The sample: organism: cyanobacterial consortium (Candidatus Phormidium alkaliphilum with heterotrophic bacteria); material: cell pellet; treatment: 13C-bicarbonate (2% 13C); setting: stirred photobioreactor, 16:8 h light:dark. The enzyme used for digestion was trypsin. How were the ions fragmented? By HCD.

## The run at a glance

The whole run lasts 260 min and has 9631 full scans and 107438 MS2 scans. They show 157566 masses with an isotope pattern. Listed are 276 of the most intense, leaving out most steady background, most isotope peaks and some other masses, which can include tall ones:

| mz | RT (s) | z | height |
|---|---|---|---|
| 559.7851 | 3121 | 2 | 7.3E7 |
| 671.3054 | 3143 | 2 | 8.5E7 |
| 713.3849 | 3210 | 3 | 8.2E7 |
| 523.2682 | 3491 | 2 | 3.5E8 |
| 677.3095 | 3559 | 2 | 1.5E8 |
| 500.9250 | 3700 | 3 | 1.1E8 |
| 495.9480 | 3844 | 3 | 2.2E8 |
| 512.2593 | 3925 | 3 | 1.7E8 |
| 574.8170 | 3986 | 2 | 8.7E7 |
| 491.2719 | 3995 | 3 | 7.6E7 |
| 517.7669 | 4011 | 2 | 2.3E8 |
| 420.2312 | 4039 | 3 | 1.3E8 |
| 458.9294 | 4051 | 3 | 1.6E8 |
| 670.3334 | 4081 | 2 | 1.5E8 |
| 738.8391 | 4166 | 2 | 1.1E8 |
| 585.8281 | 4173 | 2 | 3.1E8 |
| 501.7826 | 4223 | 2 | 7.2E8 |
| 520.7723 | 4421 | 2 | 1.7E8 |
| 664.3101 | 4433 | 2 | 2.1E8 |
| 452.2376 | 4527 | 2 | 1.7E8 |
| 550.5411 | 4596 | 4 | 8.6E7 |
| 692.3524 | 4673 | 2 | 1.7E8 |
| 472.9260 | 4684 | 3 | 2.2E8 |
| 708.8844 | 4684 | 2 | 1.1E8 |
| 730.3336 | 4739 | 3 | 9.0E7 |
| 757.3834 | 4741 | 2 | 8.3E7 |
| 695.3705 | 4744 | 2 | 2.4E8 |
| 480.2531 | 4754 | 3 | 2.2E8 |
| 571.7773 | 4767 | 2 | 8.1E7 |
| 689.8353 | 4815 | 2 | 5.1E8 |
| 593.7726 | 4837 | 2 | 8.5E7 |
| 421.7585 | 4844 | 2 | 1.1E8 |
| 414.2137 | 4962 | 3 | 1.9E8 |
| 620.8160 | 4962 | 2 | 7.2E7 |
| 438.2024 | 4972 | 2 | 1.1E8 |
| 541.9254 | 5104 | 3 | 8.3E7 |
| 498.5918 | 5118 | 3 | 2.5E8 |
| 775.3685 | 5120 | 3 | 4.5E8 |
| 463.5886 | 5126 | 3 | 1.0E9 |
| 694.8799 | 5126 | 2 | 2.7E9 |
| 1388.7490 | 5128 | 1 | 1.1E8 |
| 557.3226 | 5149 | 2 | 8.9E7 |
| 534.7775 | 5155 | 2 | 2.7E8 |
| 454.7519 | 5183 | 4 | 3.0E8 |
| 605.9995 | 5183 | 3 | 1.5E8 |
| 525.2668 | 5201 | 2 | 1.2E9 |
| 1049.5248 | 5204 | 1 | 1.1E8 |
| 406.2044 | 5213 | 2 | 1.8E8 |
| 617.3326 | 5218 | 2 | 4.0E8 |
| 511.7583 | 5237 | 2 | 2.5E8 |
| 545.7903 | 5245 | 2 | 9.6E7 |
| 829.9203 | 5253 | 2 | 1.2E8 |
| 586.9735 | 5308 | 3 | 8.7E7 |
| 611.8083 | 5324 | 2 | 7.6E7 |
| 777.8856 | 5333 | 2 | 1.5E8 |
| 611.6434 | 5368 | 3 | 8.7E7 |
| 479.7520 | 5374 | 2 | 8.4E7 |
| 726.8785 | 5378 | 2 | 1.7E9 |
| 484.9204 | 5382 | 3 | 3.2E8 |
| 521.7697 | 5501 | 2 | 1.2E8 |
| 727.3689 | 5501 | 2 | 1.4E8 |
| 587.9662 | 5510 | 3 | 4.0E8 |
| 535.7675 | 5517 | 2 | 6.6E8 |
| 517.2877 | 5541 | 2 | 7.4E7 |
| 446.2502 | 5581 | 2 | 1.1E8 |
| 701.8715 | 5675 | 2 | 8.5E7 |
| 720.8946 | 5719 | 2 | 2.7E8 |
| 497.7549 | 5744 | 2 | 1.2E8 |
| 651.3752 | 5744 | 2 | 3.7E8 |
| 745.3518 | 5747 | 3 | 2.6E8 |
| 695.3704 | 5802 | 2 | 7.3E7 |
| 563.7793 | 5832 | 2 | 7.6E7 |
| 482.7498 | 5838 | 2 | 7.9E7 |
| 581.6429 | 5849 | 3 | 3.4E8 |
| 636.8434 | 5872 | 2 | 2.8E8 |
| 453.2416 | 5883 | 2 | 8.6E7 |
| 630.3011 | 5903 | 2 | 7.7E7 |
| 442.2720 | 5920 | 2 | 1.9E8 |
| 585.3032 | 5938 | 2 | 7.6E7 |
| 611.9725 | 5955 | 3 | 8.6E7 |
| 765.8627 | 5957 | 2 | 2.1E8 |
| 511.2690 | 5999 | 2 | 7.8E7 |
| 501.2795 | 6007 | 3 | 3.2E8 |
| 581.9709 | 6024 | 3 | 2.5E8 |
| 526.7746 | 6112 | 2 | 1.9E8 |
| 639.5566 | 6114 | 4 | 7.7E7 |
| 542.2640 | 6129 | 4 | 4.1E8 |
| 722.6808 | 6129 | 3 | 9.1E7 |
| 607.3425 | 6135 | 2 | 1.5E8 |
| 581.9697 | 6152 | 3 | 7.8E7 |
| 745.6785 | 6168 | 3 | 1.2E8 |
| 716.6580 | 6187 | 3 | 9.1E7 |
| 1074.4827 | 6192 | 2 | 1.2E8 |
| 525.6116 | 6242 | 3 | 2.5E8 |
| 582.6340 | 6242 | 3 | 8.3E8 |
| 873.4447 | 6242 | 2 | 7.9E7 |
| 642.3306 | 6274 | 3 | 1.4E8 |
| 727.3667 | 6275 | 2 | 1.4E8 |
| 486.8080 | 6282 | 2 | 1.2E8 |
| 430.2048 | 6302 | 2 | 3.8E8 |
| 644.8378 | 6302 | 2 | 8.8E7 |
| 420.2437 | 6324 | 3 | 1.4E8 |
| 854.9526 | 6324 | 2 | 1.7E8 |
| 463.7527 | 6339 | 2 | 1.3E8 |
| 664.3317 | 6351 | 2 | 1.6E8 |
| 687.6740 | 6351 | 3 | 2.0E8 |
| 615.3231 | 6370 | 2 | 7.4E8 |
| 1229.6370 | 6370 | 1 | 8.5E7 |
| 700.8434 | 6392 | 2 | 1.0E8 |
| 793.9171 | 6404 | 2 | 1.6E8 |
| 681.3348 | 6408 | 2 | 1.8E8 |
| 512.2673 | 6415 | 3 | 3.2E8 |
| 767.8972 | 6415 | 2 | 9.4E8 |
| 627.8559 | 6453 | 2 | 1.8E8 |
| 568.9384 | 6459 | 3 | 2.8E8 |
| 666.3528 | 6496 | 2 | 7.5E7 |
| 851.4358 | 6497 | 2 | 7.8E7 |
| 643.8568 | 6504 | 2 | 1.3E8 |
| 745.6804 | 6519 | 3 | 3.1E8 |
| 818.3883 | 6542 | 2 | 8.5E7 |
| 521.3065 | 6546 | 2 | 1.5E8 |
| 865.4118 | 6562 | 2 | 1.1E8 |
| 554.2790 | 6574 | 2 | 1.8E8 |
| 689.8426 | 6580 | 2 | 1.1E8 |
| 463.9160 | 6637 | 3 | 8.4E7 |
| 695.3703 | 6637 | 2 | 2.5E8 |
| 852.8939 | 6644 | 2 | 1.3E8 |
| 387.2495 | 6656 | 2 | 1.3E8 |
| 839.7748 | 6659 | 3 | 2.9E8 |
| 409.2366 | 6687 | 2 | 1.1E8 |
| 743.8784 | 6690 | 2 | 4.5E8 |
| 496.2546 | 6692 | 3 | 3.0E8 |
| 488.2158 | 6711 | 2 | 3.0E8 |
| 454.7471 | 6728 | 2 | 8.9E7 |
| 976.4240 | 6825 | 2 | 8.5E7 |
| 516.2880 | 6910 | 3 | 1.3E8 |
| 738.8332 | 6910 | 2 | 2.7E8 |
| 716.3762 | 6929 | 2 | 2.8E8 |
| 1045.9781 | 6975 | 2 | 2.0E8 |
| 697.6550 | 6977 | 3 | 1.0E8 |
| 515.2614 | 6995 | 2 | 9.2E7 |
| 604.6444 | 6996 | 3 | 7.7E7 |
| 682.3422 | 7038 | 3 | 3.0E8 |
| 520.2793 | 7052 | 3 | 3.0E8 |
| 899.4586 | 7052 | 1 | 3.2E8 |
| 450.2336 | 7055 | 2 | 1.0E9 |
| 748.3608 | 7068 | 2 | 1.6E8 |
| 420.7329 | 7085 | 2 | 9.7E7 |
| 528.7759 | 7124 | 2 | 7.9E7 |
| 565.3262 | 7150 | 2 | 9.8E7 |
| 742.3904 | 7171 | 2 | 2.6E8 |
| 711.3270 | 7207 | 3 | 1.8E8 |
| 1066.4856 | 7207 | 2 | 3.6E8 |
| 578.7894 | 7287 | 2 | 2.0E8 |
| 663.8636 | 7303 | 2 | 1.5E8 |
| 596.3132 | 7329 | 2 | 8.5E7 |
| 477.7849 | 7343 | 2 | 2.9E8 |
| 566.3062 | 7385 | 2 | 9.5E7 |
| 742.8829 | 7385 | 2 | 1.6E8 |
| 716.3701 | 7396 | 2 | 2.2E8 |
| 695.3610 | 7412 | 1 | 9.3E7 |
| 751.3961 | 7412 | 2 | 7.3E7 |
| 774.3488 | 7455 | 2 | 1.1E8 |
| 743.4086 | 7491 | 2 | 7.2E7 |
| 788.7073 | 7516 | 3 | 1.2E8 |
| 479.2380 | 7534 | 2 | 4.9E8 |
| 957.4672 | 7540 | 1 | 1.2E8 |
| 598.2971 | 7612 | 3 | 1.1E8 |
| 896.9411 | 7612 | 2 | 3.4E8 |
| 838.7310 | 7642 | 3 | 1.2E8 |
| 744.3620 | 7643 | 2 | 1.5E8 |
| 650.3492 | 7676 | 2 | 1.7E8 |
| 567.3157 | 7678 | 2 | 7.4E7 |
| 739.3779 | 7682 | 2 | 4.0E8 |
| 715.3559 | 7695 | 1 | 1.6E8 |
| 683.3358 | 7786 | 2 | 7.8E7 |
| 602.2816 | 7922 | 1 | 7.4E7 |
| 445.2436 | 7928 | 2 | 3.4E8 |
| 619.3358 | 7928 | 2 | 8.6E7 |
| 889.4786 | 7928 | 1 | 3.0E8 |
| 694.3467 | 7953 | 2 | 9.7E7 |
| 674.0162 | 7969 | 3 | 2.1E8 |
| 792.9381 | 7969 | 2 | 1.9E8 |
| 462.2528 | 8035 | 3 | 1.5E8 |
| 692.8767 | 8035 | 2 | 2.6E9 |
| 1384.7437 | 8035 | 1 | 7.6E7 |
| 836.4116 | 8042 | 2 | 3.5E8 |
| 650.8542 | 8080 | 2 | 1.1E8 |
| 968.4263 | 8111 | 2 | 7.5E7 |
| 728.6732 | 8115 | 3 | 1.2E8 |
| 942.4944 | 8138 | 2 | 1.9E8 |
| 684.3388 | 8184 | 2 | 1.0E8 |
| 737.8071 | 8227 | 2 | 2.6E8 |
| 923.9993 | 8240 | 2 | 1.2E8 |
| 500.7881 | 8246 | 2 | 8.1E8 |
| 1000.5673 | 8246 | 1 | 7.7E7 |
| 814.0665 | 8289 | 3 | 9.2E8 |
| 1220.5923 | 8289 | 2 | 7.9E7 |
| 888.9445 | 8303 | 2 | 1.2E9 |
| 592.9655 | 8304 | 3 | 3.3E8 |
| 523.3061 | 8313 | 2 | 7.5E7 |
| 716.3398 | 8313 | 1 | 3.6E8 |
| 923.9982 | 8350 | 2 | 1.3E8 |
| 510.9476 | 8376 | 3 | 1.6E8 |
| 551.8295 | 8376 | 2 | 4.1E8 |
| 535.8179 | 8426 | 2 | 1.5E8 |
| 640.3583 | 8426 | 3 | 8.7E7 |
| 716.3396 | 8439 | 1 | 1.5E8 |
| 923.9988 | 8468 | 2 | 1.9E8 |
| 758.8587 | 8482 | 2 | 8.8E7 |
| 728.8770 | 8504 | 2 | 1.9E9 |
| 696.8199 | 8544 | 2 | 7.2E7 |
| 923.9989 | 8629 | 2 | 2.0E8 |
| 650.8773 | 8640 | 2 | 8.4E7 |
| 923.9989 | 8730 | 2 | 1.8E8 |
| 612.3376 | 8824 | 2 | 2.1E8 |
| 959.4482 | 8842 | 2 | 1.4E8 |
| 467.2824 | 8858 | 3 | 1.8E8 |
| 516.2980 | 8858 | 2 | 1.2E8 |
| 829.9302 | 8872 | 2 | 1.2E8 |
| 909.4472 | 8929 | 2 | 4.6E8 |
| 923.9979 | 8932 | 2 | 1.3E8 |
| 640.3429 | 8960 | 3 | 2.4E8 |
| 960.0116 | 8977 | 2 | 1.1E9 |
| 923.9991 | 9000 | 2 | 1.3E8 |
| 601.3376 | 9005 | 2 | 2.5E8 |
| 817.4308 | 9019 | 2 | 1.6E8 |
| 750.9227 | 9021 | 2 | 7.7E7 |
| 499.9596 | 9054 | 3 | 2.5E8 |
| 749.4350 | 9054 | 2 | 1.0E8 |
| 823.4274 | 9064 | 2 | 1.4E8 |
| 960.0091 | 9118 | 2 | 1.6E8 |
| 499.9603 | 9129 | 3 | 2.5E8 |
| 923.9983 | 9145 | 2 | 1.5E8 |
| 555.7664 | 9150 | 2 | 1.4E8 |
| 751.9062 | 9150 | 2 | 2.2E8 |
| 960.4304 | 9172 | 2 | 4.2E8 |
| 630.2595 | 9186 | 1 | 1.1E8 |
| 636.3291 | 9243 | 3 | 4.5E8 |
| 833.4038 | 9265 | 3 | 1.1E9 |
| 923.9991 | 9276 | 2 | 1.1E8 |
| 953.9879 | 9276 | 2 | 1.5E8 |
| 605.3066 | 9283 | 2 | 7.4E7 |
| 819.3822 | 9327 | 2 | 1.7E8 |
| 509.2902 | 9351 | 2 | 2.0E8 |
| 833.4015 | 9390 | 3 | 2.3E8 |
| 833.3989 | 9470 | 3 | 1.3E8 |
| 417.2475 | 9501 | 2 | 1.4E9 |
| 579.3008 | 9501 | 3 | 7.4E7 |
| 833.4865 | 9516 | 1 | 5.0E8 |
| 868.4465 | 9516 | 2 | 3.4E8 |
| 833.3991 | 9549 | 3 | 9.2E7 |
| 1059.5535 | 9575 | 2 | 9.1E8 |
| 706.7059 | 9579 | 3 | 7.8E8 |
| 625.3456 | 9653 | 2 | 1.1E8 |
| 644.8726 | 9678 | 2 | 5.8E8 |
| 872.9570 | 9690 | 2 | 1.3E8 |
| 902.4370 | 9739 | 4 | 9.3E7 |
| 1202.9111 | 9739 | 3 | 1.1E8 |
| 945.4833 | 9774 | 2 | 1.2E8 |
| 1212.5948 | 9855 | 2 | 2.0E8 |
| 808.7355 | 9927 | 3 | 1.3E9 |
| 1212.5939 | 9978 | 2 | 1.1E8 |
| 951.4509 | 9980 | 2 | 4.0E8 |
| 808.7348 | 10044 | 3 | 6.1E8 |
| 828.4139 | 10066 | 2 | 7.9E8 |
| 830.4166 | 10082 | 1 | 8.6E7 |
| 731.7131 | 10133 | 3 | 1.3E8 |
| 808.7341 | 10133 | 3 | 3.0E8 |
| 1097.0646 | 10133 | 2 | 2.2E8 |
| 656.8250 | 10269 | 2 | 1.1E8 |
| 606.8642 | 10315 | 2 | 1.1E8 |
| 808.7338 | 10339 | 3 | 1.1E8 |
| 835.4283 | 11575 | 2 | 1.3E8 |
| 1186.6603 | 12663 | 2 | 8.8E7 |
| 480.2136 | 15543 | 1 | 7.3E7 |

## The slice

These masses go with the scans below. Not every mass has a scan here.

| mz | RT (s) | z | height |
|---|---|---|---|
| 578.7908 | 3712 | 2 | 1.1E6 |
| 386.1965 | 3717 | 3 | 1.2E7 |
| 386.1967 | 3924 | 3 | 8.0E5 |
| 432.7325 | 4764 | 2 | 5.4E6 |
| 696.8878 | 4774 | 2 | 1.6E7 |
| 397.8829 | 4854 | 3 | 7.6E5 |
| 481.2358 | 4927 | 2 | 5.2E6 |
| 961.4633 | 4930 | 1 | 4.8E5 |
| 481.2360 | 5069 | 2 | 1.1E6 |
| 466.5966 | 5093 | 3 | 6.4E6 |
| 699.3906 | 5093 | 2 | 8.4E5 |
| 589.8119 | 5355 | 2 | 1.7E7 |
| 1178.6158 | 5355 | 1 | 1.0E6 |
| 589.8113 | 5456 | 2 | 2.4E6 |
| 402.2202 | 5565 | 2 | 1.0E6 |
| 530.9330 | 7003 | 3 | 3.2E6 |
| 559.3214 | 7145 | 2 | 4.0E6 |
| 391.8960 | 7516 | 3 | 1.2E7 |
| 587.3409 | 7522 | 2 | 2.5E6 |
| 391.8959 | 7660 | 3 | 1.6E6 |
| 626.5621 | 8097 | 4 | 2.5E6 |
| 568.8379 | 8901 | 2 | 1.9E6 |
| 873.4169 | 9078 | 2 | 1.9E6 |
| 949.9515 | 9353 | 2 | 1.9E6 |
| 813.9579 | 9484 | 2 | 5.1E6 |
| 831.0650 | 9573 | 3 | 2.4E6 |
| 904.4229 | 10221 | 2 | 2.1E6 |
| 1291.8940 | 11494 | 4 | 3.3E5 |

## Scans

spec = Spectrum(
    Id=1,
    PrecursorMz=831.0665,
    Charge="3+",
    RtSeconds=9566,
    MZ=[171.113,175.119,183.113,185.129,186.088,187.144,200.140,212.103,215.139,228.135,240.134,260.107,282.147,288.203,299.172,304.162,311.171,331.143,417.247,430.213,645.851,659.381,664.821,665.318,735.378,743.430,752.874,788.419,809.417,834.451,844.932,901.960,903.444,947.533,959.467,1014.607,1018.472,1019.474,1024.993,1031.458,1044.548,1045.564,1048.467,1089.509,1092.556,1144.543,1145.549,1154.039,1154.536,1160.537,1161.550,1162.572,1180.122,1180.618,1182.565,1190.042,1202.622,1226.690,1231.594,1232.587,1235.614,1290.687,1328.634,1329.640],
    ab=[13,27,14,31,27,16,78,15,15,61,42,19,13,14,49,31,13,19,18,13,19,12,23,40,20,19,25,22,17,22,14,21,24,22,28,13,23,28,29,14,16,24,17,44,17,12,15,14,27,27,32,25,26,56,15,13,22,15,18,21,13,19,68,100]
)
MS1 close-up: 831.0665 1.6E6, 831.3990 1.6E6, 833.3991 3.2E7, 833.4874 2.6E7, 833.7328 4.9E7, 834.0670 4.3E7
Ion assignments: y1+ +R (175.119), y6+ (743.430), y12++ (752.874), y13++ +I (809.417), y14++ +A (844.932), y15++ +N (901.960), y16++ +D (959.467), y17++ +M (1024.993), y18++ +E (1089.509), y19++ +E (1154.039), b2+ +LA (185.129), y19++ iso1 (1154.536)
Peptide: LAEEMDNAIWANQFDNLANRR
Probability: 99%
Another precursor seems to contribute: LGNSPM(+15.99)VLVVEAFNR, charge 2, m/z 831.44; its peaks: b2+ (171.113), y6+ (735.378), y7+ (834.451), y8+ (947.533), y11+ (1290.687)

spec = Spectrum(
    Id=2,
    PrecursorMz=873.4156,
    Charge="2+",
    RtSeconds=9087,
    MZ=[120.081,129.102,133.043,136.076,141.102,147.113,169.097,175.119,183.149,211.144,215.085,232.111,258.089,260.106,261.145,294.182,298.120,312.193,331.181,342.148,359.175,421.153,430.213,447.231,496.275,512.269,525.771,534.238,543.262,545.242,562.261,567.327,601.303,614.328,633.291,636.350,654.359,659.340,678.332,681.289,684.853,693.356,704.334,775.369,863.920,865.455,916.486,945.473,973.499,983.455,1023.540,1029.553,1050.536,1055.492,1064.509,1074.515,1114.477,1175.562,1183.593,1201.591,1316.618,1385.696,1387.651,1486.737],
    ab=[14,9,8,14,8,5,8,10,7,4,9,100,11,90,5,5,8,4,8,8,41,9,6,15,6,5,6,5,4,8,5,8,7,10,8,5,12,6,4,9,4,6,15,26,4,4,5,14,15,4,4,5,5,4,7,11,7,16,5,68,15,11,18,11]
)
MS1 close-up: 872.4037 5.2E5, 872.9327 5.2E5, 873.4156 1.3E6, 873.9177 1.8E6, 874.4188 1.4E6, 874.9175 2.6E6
Ion assignments: y1+ +K (147.113), y4+ +SYV (496.275), y5+ +Y (659.340), y8+ +SGL (916.486), y9+ +G (973.499), y11+ +PM (1201.591), y11++ (601.303), y12+ +D (1316.618), y13+ +A (1387.651), y14+ +V (1486.737), b2+ +C(+57.02)V (260.106), b3+ +V (359.175), b4+ +A (430.213), b5+ +D (545.242), y1-H2O+ (129.102), y11-H2O+ (1183.593), a1+ (133.043), a2+ (232.111), a3+ (331.181), PMGSGL internal (543.262), Imm-Y (136.076)
Peptide: C(+57.02)VVADPMGSGLYSYVK
Probability: 99%

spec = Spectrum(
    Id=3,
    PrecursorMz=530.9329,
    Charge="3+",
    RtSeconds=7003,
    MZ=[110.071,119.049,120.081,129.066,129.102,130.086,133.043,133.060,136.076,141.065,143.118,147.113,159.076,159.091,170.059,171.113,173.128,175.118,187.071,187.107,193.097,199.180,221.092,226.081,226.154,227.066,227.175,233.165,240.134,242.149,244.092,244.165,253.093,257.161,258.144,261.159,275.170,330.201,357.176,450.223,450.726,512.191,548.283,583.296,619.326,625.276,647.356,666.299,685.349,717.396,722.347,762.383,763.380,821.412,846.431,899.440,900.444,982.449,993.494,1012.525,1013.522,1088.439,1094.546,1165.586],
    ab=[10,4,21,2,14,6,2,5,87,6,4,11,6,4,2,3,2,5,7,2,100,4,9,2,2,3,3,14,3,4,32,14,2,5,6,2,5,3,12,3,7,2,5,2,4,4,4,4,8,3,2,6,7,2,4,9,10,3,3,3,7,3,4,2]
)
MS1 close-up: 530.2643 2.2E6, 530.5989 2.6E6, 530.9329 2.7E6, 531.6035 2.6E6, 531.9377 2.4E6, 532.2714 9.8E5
Ion assignments: y1+ +K (147.113), y2+ +Q (275.170), y4+ +C(+57.02)I (548.283), y5+ +V (647.356), y6+ +D (762.383), y7+ +H (899.440), y7++ (450.223), y8+ +I (1012.525), b2+ +GY (221.092), y1-H2O+ (129.102), y1-NH3+ (130.086), y2-H2O+ (257.161), y2-NH3+ (258.144), a2+ (193.097), II-CO internal (199.180), II internal (227.175), QI internal (242.149), DQ internal (244.092), HD internal (253.093), DQI internal (357.176), HDVC(+57.02) internal (512.191), Imm-H (110.071), Imm-C(cam) (133.043), Imm-Y (136.076), y7++ iso1 (450.726), y6+ iso1 (763.380), y7+ iso1 (900.444), y8+ iso1 (1013.522)
Peptide: GYDQIIHDVC(+57.02)IQK at M+2
Probability: 98%

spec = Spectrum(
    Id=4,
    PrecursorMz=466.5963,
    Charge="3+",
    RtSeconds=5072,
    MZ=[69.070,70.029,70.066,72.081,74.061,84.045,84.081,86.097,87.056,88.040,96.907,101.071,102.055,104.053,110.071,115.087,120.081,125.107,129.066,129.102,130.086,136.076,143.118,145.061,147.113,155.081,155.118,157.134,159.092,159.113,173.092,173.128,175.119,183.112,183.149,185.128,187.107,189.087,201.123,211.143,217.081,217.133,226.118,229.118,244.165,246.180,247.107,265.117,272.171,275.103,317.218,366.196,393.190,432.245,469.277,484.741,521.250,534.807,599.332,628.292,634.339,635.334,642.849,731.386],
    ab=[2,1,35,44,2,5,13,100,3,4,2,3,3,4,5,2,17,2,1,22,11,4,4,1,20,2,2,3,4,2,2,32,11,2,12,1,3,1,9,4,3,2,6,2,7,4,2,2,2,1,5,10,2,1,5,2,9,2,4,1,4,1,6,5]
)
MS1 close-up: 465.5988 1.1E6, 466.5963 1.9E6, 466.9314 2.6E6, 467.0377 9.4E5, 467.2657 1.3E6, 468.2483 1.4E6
Ion assignments: y1+ +K (147.113), y1++ (74.061), y2+ +V (246.180), y3+ +A (317.218), y3++ (159.113), y4+ +D (432.245), y10++ (534.807), y11++ +E (599.332), y12++ +S (642.849), b2+ +IS (201.123), y1-H2O+ (129.102), y1-NH3+ (130.086), y12-NH3++ (634.339), b2-H2O+ (183.112), a2+ (173.128), SE-CO internal (189.087), SE internal (217.081), LD internal (229.118), Imm-P (70.066), Imm-V (72.081), Imm-E-H2O (84.045), Imm-K-NH3 (84.081), Imm-L/I (86.097), Imm-N (87.056), Imm-D (88.040), Imm-E (102.055)
Peptide: ISEGRPNVLDAVK
Probability: 99%

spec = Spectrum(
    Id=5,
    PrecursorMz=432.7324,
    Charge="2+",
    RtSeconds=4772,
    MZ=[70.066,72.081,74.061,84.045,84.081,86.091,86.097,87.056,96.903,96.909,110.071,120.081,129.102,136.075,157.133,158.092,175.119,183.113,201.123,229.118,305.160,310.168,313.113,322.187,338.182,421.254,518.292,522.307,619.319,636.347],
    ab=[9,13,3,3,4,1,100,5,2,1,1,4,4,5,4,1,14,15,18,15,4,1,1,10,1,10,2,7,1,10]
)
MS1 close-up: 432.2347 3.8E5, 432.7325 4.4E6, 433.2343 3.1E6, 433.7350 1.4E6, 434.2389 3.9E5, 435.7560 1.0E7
Ion assignments: y1+ +R (175.119), y2+ +F (322.187), y3+ +V (421.254), y4+ +T (522.307), y5+ +N (636.347), b2+ +LD (229.118), y1-NH3+ (158.092), y2-NH3+ (305.160), y5-NH3+ (619.319), y5-NH3++ (310.168), a2+ (201.123), Imm-V (72.081), Imm-T (74.061), Imm-L/I (86.097), Imm-N (87.056), Imm-F (120.081)
Peptide: LDNTVFR
Probability: 99%

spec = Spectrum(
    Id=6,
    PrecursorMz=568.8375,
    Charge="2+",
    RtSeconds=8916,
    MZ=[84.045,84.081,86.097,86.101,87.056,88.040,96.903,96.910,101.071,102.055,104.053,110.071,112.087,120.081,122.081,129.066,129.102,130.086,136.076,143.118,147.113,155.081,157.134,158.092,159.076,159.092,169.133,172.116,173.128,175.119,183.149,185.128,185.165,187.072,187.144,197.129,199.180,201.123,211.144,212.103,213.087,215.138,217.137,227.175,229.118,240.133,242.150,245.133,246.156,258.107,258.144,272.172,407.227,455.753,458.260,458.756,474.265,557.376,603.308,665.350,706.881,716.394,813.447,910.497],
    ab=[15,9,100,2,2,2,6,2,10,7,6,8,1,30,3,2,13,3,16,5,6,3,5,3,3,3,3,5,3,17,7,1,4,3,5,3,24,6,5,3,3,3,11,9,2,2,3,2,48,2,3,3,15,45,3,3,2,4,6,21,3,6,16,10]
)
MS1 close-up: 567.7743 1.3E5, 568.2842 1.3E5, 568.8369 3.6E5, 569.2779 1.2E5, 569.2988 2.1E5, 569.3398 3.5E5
Ion assignments: y1+ +R (175.119), y2+ +A (246.156), y4+ +LD (474.265), y5+ +E (603.308), y6+ +L (716.394), y7+ +P (813.447), y7++ (407.227), y8+ +P (910.497), y8++ (455.753), b2+ +LL (227.175), y1-NH3+ (158.092), a2+ (199.180), DA-CO internal (159.076), LP-CO internal (183.149), DA internal (187.072), LD-CO internal (201.123), LP internal (211.144), LD internal (229.118), PPLELD internal (665.350), Imm-E-H2O (84.045), Imm-L/I (86.097), Imm-D (88.040), Imm-E (102.055), Imm-R-NH3 (112.087)
Peptide: LLPPLELDAR
Probability: 99%

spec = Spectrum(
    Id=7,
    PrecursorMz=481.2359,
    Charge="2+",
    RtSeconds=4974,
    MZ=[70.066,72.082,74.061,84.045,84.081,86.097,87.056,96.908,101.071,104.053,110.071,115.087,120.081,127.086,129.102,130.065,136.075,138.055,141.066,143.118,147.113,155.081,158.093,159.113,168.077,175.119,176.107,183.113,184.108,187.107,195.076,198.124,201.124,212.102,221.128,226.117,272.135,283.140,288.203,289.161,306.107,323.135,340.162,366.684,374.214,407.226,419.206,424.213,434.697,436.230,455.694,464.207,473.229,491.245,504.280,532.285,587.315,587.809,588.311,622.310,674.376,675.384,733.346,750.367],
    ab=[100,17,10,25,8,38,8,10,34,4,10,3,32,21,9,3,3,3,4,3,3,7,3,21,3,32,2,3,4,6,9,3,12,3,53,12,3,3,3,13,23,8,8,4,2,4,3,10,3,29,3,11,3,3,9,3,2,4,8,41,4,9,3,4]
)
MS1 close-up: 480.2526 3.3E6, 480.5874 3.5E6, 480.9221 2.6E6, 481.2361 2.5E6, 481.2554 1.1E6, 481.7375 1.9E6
Ion assignments: y1+ +R (175.119), y2+ +N (289.161), y3+ +F (436.230), y4+ +W (622.310), y5+ +Q (750.367), y6++ +P (424.213), b2+ +NP (212.102), b3+ +Q (340.162), y1-NH3+ (158.093), y2-NH3+ (272.135), y3-NH3+ (419.206), y5-NH3+ (733.346), b2-NH3+ (195.076), b3-NH3+ (323.135), a1+ (87.056), a2+ (184.108), PQ-CO internal (198.124), PQ internal (226.117), Imm-P (70.066), Imm-Q-NH3 (84.045), Imm-Q (101.071), Imm-F (120.081)
Peptide: NPQWFNR
Probability: 99%

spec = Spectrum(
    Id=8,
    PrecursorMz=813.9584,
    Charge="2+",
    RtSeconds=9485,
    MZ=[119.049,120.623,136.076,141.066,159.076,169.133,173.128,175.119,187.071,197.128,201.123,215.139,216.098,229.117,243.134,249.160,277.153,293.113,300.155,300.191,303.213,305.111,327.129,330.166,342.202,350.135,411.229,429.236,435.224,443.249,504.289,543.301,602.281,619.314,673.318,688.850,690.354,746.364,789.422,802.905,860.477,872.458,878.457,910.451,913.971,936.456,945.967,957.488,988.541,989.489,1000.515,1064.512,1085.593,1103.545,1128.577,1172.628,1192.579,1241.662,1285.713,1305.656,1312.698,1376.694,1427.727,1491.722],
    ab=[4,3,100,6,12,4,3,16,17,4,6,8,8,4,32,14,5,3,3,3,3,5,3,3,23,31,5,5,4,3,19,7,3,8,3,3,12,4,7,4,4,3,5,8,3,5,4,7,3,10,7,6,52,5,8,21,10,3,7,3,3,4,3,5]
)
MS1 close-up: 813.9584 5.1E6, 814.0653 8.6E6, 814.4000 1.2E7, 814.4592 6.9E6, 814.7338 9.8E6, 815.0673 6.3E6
Ion assignments: y1+ +R (175.119), y8+ (860.477), y10+ +GA (988.541), y11+ +P (1085.593), y11++ (543.301), y12+ +S (1172.628), y13+ +L (1285.713), b2+ +IE (243.134), b3+ +V (342.202), a2+ (215.139), GAS internal (216.098), VLS internal (300.191), EVLS internal (429.236)
Peptide: IEVLSPGASAVILSDR
Probability: 90%
Another precursor seems to contribute: GEYLSASQLDALQQM(+15.99)VADSNKR, charge 3, m/z 814.06; its peaks: b2+ (187.071), y2+ (303.213), b3+ (350.135), y4+ (504.289), y5+ (619.314), y6+ (690.354), y7+ (789.422), y8+ (936.456), y9+ (1064.512), y10+ (1192.579), y11+ (1305.656), y12+ (1376.694), y13+ (1491.722)

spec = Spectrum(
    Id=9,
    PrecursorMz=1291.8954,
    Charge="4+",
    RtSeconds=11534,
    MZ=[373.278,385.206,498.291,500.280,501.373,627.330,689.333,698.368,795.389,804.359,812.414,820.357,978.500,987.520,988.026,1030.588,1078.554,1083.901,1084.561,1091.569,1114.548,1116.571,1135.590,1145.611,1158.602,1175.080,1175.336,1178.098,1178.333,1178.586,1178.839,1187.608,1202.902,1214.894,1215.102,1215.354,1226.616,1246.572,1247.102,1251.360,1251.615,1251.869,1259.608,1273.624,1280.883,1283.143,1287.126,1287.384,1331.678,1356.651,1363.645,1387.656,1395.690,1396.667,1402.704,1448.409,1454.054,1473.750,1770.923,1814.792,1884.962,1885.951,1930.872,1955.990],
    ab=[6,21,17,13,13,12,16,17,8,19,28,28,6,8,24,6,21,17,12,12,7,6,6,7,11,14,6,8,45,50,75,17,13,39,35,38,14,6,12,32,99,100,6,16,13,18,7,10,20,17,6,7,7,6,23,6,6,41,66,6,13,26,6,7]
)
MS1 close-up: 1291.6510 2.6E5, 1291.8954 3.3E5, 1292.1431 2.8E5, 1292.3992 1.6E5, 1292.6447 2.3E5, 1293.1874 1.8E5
Ion assignments: no assignments
Peptide: not identified

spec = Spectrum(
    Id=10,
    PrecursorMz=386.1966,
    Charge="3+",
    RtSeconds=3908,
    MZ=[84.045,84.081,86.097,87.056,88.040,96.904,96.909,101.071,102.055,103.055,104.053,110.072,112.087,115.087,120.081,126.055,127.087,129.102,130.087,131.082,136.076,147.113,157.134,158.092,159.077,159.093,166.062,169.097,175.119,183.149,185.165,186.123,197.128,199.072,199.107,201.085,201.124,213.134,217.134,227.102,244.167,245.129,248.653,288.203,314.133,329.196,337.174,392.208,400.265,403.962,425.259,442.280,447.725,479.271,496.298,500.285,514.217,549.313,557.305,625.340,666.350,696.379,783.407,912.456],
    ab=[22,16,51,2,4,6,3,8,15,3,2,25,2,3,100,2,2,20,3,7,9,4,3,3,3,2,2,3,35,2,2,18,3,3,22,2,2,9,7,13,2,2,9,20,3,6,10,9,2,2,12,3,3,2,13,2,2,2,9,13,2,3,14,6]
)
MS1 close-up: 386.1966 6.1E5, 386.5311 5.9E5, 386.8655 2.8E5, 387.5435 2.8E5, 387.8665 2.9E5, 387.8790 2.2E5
Ion assignments: y1+ +R (175.119), y2+ +I (288.203), y3+ +H (425.259), y3++ (213.134), y4+ +A (496.298), y4++ (248.653), y5+ +E (625.340), y6+ +A (696.379), y7+ +S (783.407), y7++ (392.208), y8+ +E (912.456), y9+++ +P (337.174), b2+ +FP (245.129), y1-NH3+ (158.092), y4-NH3+ (479.271), y8-H2O++ (447.725), a2+ (217.134), SA-CO internal (131.082), SA internal (159.077), PE-CO internal (199.107), AE internal (201.085), PE internal (227.102), PES internal (314.133), PESAE internal (514.217), Imm-E-H2O (84.045), Imm-L/I (86.097), Imm-E (102.055), Imm-H (110.072), Imm-R-NH3 (112.087), Imm-F (120.081)
Peptide: FPESAEAHIR
Probability: 99%

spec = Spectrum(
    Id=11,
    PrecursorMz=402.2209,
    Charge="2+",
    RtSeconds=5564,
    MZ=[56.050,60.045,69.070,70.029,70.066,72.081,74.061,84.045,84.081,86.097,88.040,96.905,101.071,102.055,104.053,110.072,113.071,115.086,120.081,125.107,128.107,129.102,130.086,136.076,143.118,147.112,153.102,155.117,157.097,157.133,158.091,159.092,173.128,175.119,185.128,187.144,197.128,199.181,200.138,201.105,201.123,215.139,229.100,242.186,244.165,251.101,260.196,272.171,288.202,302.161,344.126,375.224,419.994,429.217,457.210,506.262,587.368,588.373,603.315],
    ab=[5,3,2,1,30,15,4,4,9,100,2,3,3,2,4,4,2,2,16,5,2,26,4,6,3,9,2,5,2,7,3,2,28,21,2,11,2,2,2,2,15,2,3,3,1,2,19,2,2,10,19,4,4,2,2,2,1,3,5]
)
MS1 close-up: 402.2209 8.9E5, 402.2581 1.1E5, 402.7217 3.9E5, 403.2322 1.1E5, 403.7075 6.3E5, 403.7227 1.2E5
Ion assignments: y1+ +K (147.112), y2+ +L (260.196), y3+ +D (375.224), y4+ +M (506.262), y5+ +P (603.315), y5++ (302.161), b2+ +LS (201.123), b4+ +PM (429.217), y1-H2O+ (129.102), y1-NH3+ (130.086), y2-H2O+ (242.186), a2+ (173.128), PM-CO internal (201.105), PM internal (229.100), PMD internal (344.126), PMDL internal (457.210), Imm-S (60.045), Imm-P (70.066), Imm-K-NH3 (84.081), Imm-L/I (86.097), Imm-D (88.040), Imm-M (104.053)
Peptide: LSPMDLK
Probability: 99%

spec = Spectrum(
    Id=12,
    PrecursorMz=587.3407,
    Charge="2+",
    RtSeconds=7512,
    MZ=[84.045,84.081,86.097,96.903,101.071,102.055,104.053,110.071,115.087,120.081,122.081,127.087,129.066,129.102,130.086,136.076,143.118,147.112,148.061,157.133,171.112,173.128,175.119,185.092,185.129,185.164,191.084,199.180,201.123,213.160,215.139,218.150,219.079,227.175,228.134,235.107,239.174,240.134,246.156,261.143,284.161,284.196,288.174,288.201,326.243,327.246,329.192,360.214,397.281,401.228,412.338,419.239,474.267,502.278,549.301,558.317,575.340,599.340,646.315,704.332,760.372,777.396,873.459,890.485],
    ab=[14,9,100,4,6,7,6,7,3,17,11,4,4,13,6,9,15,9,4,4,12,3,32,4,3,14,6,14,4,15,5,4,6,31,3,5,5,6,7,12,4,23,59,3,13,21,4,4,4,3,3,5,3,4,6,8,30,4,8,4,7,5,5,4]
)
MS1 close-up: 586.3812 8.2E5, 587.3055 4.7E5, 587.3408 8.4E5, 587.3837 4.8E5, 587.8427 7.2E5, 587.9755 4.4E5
Ion assignments: y1+ +R (175.119), y4+ +PFR (575.340), y6+ +SD (777.396), y7+ +L (890.485), b2+ +GL (171.112), b3+ +L (284.196), b4+ +L (397.281), b6+ +SD (599.340), y4-NH3+ (558.317), y6-NH3+ (760.372), y7-NH3+ (873.459), a2+ (143.118), PFR internal (401.228), Imm-L/I (86.097), Imm-F (120.081)
Peptide: GLLLSDPFRR
Probability: 99%

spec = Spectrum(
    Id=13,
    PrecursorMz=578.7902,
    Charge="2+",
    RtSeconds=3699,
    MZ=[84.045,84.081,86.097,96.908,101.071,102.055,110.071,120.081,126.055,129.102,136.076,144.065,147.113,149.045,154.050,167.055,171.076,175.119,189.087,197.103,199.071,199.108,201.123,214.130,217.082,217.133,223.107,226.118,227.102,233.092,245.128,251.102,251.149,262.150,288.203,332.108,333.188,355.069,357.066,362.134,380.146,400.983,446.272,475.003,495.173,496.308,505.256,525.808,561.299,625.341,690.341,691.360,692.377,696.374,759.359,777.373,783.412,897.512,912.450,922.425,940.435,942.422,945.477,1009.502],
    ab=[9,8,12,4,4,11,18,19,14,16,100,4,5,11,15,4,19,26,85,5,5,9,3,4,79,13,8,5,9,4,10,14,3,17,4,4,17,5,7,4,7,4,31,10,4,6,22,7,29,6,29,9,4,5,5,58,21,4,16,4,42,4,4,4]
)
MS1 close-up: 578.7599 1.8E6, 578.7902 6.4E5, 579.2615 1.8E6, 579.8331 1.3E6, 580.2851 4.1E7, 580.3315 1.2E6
Same neutral mass as scan 10, at another charge, but 3 min earlier. Recurring here: that scan's b2+, y1+, y2+, y5+, y6+, y7+ and y8+.
Ion assignments: y1+ +R (175.119), y2+ +I (288.203), y5+ +EAH (625.341), y6+ +A (696.374), y7+ +S (783.412), y8+ +E (912.450), y9+ +P (1009.502), y9++ (505.256), b2+ +FP (245.128), a2+ (217.133), Imm-E-H2O (84.045), Imm-L/I (86.097), Imm-E (102.055), Imm-H (110.071), Imm-F (120.081)
Peptide: FPESAEAHIR
Probability: 99%
Another precursor seems to contribute: SEYSEDIASR, charge 2, m/z 578.76; its peaks: b2+ (217.082), y2+ (262.150), y3+ (333.188), b3+ (380.146), y4+ (446.272), y5+ (561.299), y6+ (690.341), y7+ (777.373), y8+ (940.435)

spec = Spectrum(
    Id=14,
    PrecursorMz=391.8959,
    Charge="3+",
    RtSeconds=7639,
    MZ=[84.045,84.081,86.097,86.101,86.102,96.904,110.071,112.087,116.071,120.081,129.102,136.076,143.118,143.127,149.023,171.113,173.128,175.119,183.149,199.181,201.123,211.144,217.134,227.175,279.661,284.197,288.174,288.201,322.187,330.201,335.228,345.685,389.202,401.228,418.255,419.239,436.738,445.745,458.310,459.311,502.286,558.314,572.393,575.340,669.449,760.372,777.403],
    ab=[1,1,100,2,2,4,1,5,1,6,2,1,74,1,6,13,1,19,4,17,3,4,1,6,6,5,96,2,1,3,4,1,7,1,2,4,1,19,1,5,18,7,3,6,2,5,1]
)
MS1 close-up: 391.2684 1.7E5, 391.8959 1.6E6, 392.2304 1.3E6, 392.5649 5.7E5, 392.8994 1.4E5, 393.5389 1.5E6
The same neutral mass as scan 12, at another charge, but 2 min later. The peaks in common include scan 12's b2+, b3+, y1+, y4+ and y6+.
Ion assignments: y1+ +R (175.119), y4+ +PFR (575.340), y4++ (288.174), y5++ +D (345.685), y6+ +S (777.403), y6++ (389.202), y7++ +L (445.745), y8++ +L (502.286), b2+ +GL (171.113), b3+ +L (284.197), y4-NH3+ (558.314), y4-NH3++ (279.661), y6-NH3+ (760.372), y7-H2O++ (436.738), a2+ (143.118), LS-CO internal (173.128), LL-CO internal (199.181), LS internal (201.123), LL internal (227.175), PFR internal (401.228), Imm-L/I (86.097), Imm-R-NH3 (112.087), Imm-F (120.081)
Peptide: GLLLSDPFRR
Probability: 99%

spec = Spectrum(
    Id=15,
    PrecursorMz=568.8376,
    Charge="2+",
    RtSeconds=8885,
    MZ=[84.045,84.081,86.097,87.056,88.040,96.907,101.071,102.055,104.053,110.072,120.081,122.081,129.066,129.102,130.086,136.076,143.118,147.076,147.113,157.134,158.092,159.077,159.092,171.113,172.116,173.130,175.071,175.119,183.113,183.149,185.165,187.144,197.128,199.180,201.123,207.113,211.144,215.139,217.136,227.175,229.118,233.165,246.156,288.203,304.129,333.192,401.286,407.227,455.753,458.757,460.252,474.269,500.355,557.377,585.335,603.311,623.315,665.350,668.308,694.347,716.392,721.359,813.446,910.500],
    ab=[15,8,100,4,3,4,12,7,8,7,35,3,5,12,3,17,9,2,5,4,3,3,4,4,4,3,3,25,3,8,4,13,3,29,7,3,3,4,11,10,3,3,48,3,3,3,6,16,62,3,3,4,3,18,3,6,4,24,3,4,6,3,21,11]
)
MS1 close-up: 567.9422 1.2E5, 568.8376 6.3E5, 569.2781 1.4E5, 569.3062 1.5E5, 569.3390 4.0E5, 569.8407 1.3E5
The same precursor as scan 6. The peaks in common include that scan's y2+, y4+, y5+, y6+, y7+, y7++, y8+ and y8++.
Ion assignments: y1+ +R (175.119), y2+ +A (246.156), y4+ +LD (474.269), y5+ +E (603.311), y6+ +L (716.392), y7+ +P (813.446), y7++ (407.227), y8+ +P (910.500), y8++ (455.753), b2+ +LL (227.175), y1-NH3+ (158.092), a2+ (199.180), LP-CO internal (183.149), LD-CO internal (201.123), LP internal (211.144), LD internal (229.118), PPLELD internal (665.350), Imm-E-H2O (84.045), Imm-L/I (86.097), Imm-D (88.040), Imm-E (102.055)
Peptide: LLPPLELDAR
Probability: 99%

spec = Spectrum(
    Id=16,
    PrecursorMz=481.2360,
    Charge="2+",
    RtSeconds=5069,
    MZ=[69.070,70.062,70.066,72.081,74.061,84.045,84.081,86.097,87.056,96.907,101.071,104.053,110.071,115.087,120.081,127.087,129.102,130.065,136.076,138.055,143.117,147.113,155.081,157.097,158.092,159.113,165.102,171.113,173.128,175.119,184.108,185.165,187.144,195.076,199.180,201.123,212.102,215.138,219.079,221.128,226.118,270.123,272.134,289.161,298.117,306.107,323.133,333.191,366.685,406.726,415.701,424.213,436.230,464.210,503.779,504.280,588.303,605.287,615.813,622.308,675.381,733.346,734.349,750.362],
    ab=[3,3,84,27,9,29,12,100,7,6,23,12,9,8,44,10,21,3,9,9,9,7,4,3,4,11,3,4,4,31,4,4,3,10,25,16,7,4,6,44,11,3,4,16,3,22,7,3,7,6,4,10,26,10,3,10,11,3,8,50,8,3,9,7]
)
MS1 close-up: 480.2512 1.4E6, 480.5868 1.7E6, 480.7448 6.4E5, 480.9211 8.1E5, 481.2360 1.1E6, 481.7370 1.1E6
Same precursor as scan 7, but 2 min later. Shared peaks include that scan's b2+, y1+, y2+, y3+, y4+, y5+ and y6++.
Ion assignments: y1+ +R (175.119), y2+ +N (289.161), y3+ +F (436.230), y4+ +W (622.308), y5+ +Q (750.362), y6++ +P (424.213), b2+ +NP (212.102), y1-NH3+ (158.092), y2-NH3+ (272.134), y4-NH3+ (605.287), y5-NH3+ (733.346), y6-NH3++ (415.701), b2-NH3+ (195.076), b3-NH3+ (323.133), a1+ (87.056), a2+ (184.108), Imm-P (70.066), Imm-Q-NH3 (84.045), Imm-Q (101.071), Imm-F (120.081)
Peptide: NPQWFNR
Probability: 99%

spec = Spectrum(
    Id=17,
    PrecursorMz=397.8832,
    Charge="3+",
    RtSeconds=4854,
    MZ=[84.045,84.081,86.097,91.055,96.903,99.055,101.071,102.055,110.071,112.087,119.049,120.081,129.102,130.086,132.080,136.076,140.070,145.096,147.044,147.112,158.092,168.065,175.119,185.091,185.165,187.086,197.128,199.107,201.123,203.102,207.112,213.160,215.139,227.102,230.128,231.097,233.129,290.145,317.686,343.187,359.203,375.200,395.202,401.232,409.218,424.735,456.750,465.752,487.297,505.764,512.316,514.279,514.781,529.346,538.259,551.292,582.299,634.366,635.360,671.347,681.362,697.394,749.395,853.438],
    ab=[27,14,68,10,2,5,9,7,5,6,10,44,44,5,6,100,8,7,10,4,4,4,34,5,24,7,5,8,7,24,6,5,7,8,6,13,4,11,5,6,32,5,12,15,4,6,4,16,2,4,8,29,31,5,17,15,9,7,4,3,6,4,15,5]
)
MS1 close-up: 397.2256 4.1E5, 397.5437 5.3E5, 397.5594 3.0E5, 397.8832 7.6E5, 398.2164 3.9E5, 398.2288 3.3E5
Ion assignments: y1+ +R (175.119), y3+ +PS (359.203), y4+ +K (487.297), y5+ +F (634.366), y5++ (317.686), y6+ +D (749.395), y6++ (375.200), y7++ +V (424.735), b2+ +TE (231.097), b8++ (465.752), y1-NH3+ (158.092), b8-H2O++ (456.750), a2+ (203.102), Imm-E-H2O (84.045), Imm-K-NH3 (84.081), Imm-L/I (86.097), Imm-E (102.055), Imm-R-NH3 (112.087), Imm-F (120.081)
Peptide: TEIVDFKPSR
Probability: 99%

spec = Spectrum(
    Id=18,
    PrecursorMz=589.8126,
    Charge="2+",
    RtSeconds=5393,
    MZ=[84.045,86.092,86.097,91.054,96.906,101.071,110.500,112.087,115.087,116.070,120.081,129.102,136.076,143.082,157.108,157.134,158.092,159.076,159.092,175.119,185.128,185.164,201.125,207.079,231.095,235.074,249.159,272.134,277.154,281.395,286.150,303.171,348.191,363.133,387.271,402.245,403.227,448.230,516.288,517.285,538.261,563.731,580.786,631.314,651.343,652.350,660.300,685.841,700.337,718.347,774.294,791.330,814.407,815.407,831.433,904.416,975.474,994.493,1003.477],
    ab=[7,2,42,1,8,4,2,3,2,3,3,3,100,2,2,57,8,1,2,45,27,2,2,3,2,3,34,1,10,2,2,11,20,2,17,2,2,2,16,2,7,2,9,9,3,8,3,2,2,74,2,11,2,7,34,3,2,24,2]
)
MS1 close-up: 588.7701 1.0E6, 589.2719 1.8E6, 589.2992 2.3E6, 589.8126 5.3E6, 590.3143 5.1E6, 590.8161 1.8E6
Ion assignments: y1+ +R (175.119), y3+ +VQ (402.245), y4+ +N (516.288), y5+ +D (631.314), y6+ +S (718.347), y7+ +L (831.433), y8+ +Y (994.493), b2+ +AI (185.128), b3+ +Y (348.191), y1-H2O+ (157.108), y1-NH3+ (158.092), y2-NH3+ (286.150), y6-H2O+ (700.337), y7-NH3+ (814.407), a2+ (157.134), IY-CO internal (249.159), IY internal (277.154), Imm-Q-NH3 (84.045), Imm-L/I (86.097), Imm-Q (101.071), Imm-R-NH3 (112.087), Imm-Y (136.076)
Peptide: AIYLSDNVQR
Probability: 99%

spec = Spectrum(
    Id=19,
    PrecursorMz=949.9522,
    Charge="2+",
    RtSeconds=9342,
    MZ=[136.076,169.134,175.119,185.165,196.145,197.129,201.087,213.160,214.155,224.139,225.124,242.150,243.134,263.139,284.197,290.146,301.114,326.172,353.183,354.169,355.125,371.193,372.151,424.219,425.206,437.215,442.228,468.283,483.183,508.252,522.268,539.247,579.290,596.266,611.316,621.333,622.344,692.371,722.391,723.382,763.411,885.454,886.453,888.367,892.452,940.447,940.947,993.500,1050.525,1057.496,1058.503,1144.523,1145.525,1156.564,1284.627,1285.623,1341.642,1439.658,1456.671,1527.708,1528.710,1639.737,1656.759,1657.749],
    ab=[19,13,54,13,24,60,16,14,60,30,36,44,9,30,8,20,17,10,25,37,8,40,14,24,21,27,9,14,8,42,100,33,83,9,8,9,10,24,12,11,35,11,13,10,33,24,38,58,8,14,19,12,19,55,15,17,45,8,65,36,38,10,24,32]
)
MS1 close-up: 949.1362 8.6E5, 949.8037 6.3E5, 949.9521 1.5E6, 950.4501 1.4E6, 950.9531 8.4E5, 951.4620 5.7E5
Ion assignments: y1+ +R (175.119), y2+ +D (290.146), y3+ +F (437.215), y4+ +A (508.252), y5+ +A (579.290), y6+ +I (692.371), y7+ +A (763.411), y8+ +E (892.452), y9+ +T (993.500), y10+ +Y (1156.564), y11+ +Q (1284.627), y12+ +G (1341.642), y13+ +N(+0.98) (1456.671), y14+ +A (1527.708), y15+ +E (1656.759), b2+ +QL (242.150), b3+ +E (371.193), b4+ +A (442.228), y15-NH3+ (1639.737), b2-H2O+ (224.139), b2-NH3+ (225.124), b3-H2O+ (353.183), b3-NH3+ (354.169), b4-H2O+ (424.219), b4-NH3+ (425.206), b5-H2O+ (539.247), b6-H2O+ (596.266), b8-NH3+ (888.367), a2+ (214.155), p-H2O++ (940.447), EA internal (201.087), LE internal (243.134), N(+0.98)GQ internal (301.114), AN(+0.98)GQ internal (372.151), Imm-Y (136.076), p-H2O++ iso1 (940.947), y11+ iso1 (1285.623), y14+ iso1 (1528.710), y15+ iso1 (1657.749)
Peptide: QLEAN(+0.98)GQYTEAIAAFDR at M+1
Probability: 90%

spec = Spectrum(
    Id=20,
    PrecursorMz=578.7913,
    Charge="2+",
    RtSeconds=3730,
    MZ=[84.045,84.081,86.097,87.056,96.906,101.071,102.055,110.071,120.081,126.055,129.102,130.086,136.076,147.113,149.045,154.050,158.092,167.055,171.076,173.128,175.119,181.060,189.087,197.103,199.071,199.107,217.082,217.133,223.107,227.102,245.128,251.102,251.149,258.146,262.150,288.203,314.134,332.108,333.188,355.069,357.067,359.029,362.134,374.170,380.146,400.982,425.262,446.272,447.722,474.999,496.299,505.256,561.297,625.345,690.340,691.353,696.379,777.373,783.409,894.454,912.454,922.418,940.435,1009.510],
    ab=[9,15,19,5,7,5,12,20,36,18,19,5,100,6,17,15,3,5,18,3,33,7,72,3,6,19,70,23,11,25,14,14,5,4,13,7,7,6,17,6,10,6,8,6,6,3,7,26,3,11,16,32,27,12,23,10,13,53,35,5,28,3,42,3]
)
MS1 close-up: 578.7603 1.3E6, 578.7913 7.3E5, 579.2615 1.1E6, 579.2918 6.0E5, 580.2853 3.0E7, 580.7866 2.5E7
The same neutral mass as scan 10, in a different charge state, but 3 min earlier. Shared peaks include scan 10's y1+, y2+, y3+, y4+, y5+, y6+, y7+ and y8+.
Ion assignments: y1+ +R (175.119), y2+ +I (288.203), y3+ +H (425.262), y4+ +A (496.299), y5+ +E (625.345), y6+ +A (696.379), y7+ +S (783.409), y8+ +E (912.454), y9+ +P (1009.510), y9++ (505.256), b2+ +FP (245.128), b3+ +E (374.170), y1-NH3+ (158.092), y8-H2O++ (447.722), a2+ (217.133), PES internal (314.134), Imm-E-H2O (84.045), Imm-L/I (86.097), Imm-E (102.055), Imm-H (110.071), Imm-F (120.081)
Peptide: FPESAEAHIR
Probability: 99%
Another precursor seems to contribute: SEYSEDIASR, charge 2, m/z 578.76; its peaks: b2+ (217.082), y2+ (262.150), y3+ (333.188), b3+ (380.146), y4+ (446.272), y5+ (561.297), y6+ (690.340), y7+ (777.373), y8+ (940.435)

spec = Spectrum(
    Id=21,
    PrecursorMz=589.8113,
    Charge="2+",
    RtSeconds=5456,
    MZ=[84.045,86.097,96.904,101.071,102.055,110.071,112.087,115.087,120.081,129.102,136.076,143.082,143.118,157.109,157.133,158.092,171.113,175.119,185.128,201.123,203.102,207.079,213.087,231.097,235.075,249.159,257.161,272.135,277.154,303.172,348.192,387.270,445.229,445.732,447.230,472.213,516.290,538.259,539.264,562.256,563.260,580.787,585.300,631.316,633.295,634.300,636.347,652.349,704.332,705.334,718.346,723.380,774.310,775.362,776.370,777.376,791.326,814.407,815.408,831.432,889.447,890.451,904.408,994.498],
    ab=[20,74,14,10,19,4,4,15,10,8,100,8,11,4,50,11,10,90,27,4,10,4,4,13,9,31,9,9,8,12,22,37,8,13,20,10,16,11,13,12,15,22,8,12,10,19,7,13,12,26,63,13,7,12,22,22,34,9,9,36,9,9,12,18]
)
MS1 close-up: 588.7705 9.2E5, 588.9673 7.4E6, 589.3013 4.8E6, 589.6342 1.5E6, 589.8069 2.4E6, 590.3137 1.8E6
The same precursor as scan 18. Shared peaks include scan 18's b2+, b3+, y1+, y4+, y5+, y6+, y7+ and y8+.
Ion assignments: y1+ +R (175.119), y4+ +NVQ (516.290), y5+ +D (631.316), y6+ +S (718.346), y7+ +L (831.432), y8+ +Y (994.498), b2+ +AI (185.128), b3+ +Y (348.192), b7+ (777.376), y1-H2O+ (157.109), y1-NH3+ (158.092), y7-NH3+ (814.407), a2+ (157.133), LS internal (201.123), IY-CO internal (249.159), IY internal (277.154), Imm-Q-NH3 (84.045), Imm-L/I (86.097), Imm-Q (101.071), Imm-R-NH3 (112.087), Imm-Y (136.076), y7-NH3+ iso1 (815.408)
Peptide: AIYLSDNVQR
Probability: 99%

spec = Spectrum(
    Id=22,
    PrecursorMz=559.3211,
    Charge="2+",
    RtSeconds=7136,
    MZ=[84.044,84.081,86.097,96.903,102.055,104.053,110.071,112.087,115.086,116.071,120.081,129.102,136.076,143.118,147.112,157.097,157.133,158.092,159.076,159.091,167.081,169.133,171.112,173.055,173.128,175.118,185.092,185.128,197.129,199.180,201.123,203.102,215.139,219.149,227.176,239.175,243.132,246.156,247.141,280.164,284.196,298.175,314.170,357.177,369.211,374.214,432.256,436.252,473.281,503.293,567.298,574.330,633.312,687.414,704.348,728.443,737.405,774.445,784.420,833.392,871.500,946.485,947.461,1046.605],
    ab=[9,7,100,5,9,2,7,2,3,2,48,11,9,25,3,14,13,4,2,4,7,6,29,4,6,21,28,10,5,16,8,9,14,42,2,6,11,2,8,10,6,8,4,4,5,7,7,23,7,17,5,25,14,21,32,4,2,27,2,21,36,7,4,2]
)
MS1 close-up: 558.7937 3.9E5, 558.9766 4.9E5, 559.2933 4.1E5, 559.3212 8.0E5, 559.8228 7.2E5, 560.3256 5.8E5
Ion assignments: y1+ +R (175.118), y4+ +SGI (432.256), y5+ +A (503.293), y6+ +A (574.330), y7+ +L (687.414), y8+ +S (774.445), y9+ +P (871.500), y9++ (436.252), b2+ +FV (247.141), y1-NH3+ (158.092), a2+ (219.149), PS-CO internal (157.097), LA-CO internal (157.133), AS internal (159.076), PS-H2O internal (167.081), VP-CO internal (169.133), SL-CO internal (173.128), PS internal (185.092), LA internal (185.128), VP internal (197.129), SL internal (201.123), PSL-H2O internal (280.164), PSL internal (298.175), PSLA internal (369.211), Imm-L/I (86.097), Imm-R-NH3 (112.087), Imm-F (120.081)
Peptide: FVPSLAASGIR
Probability: 99%
Another precursor seems to contribute: VALEAC(+57.02)VQAR, charge 2, m/z 558.79; its peaks: b2+ (171.112), y2+ (246.156), b3+ (284.196), y3+ (374.214), y4+ (473.281), y5+ (633.312), y6+ (704.348), y7+ (833.392)

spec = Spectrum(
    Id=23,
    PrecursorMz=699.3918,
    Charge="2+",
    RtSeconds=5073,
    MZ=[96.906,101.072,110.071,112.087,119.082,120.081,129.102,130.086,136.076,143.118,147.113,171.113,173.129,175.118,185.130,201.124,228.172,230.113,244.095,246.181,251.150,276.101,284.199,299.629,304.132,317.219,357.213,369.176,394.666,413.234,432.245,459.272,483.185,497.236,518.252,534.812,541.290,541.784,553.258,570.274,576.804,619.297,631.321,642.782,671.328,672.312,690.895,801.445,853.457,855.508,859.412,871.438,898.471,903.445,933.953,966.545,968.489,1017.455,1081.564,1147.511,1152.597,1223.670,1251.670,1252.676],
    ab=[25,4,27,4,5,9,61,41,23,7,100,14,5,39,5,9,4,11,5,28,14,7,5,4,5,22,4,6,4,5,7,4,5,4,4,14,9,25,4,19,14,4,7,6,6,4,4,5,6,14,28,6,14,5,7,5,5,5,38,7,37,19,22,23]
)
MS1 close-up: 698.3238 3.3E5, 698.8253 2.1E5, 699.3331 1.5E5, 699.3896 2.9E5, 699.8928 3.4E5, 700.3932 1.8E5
The same neutral mass as scan 4, in a different charge state and at about the same time. Recurring here: scan 4's b2+, y1+, y2+, y3+, y4+ and y10++.
Ion assignments: y1+ +K (147.113), y2+ +V (246.181), y3+ +A (317.219), y4+ +D (432.245), y8+ (855.508), y10++ +GR (534.812), b2+ +IS (201.124), b8+ (853.457), b9+ +L (966.545), b10+ +D (1081.564), b10++ (541.290), b11+ +A (1152.597), b11++ (576.804), b12+ +V (1251.670), y1-H2O+ (129.102), y1-NH3+ (130.086), y2-H2O+ (228.172), b4-H2O+ (369.176), a2+ (173.129), a12+ (1223.670), AV-CO internal (143.118), AV internal (171.113), Imm-R-NH3 (112.087), b12+ iso1 (1252.676)
Peptide: ISEGRPNVLDAVK
Probability: 99%

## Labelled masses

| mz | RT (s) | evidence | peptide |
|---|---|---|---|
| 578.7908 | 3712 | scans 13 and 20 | FPESAEAHIR |
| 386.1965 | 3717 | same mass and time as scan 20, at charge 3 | FPESAEAHIR |
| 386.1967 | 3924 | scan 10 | FPESAEAHIR |
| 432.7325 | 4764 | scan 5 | LDNTVFR |
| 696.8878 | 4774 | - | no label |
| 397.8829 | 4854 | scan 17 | TEIVDFKPSR |
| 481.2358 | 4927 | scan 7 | NPQWFNR |
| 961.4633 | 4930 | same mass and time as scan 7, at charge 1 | NPQWFNR |
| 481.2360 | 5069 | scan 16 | NPQWFNR |
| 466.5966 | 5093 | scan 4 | ISEGRPNVLDAVK |
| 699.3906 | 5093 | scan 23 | ISEGRPNVLDAVK |
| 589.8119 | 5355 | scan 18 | AIYLSDNVQR |
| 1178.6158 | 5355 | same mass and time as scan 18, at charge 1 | AIYLSDNVQR |
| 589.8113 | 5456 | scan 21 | AIYLSDNVQR |
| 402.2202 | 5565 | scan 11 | LSPMDLK |
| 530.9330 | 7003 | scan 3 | GYDQIIHDVC(+57.02)IQK at M+2 |
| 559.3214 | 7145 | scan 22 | FVPSLAASGIR |
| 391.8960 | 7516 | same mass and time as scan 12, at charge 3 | GLLLSDPFRR |
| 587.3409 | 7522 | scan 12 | GLLLSDPFRR |
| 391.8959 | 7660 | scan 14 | GLLLSDPFRR |
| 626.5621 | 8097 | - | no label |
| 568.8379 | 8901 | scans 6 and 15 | LLPPLELDAR |
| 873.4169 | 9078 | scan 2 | C(+57.02)VVADPMGSGLYSYVK |
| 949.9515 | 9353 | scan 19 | QLEAN(+0.98)GQYTEAIAAFDR at M+1 |
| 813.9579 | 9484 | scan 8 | IEVLSPGASAVILSDR |
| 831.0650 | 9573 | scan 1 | LAEEMDNAIWANQFDNLANRR |
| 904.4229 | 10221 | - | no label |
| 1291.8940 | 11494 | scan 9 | no label |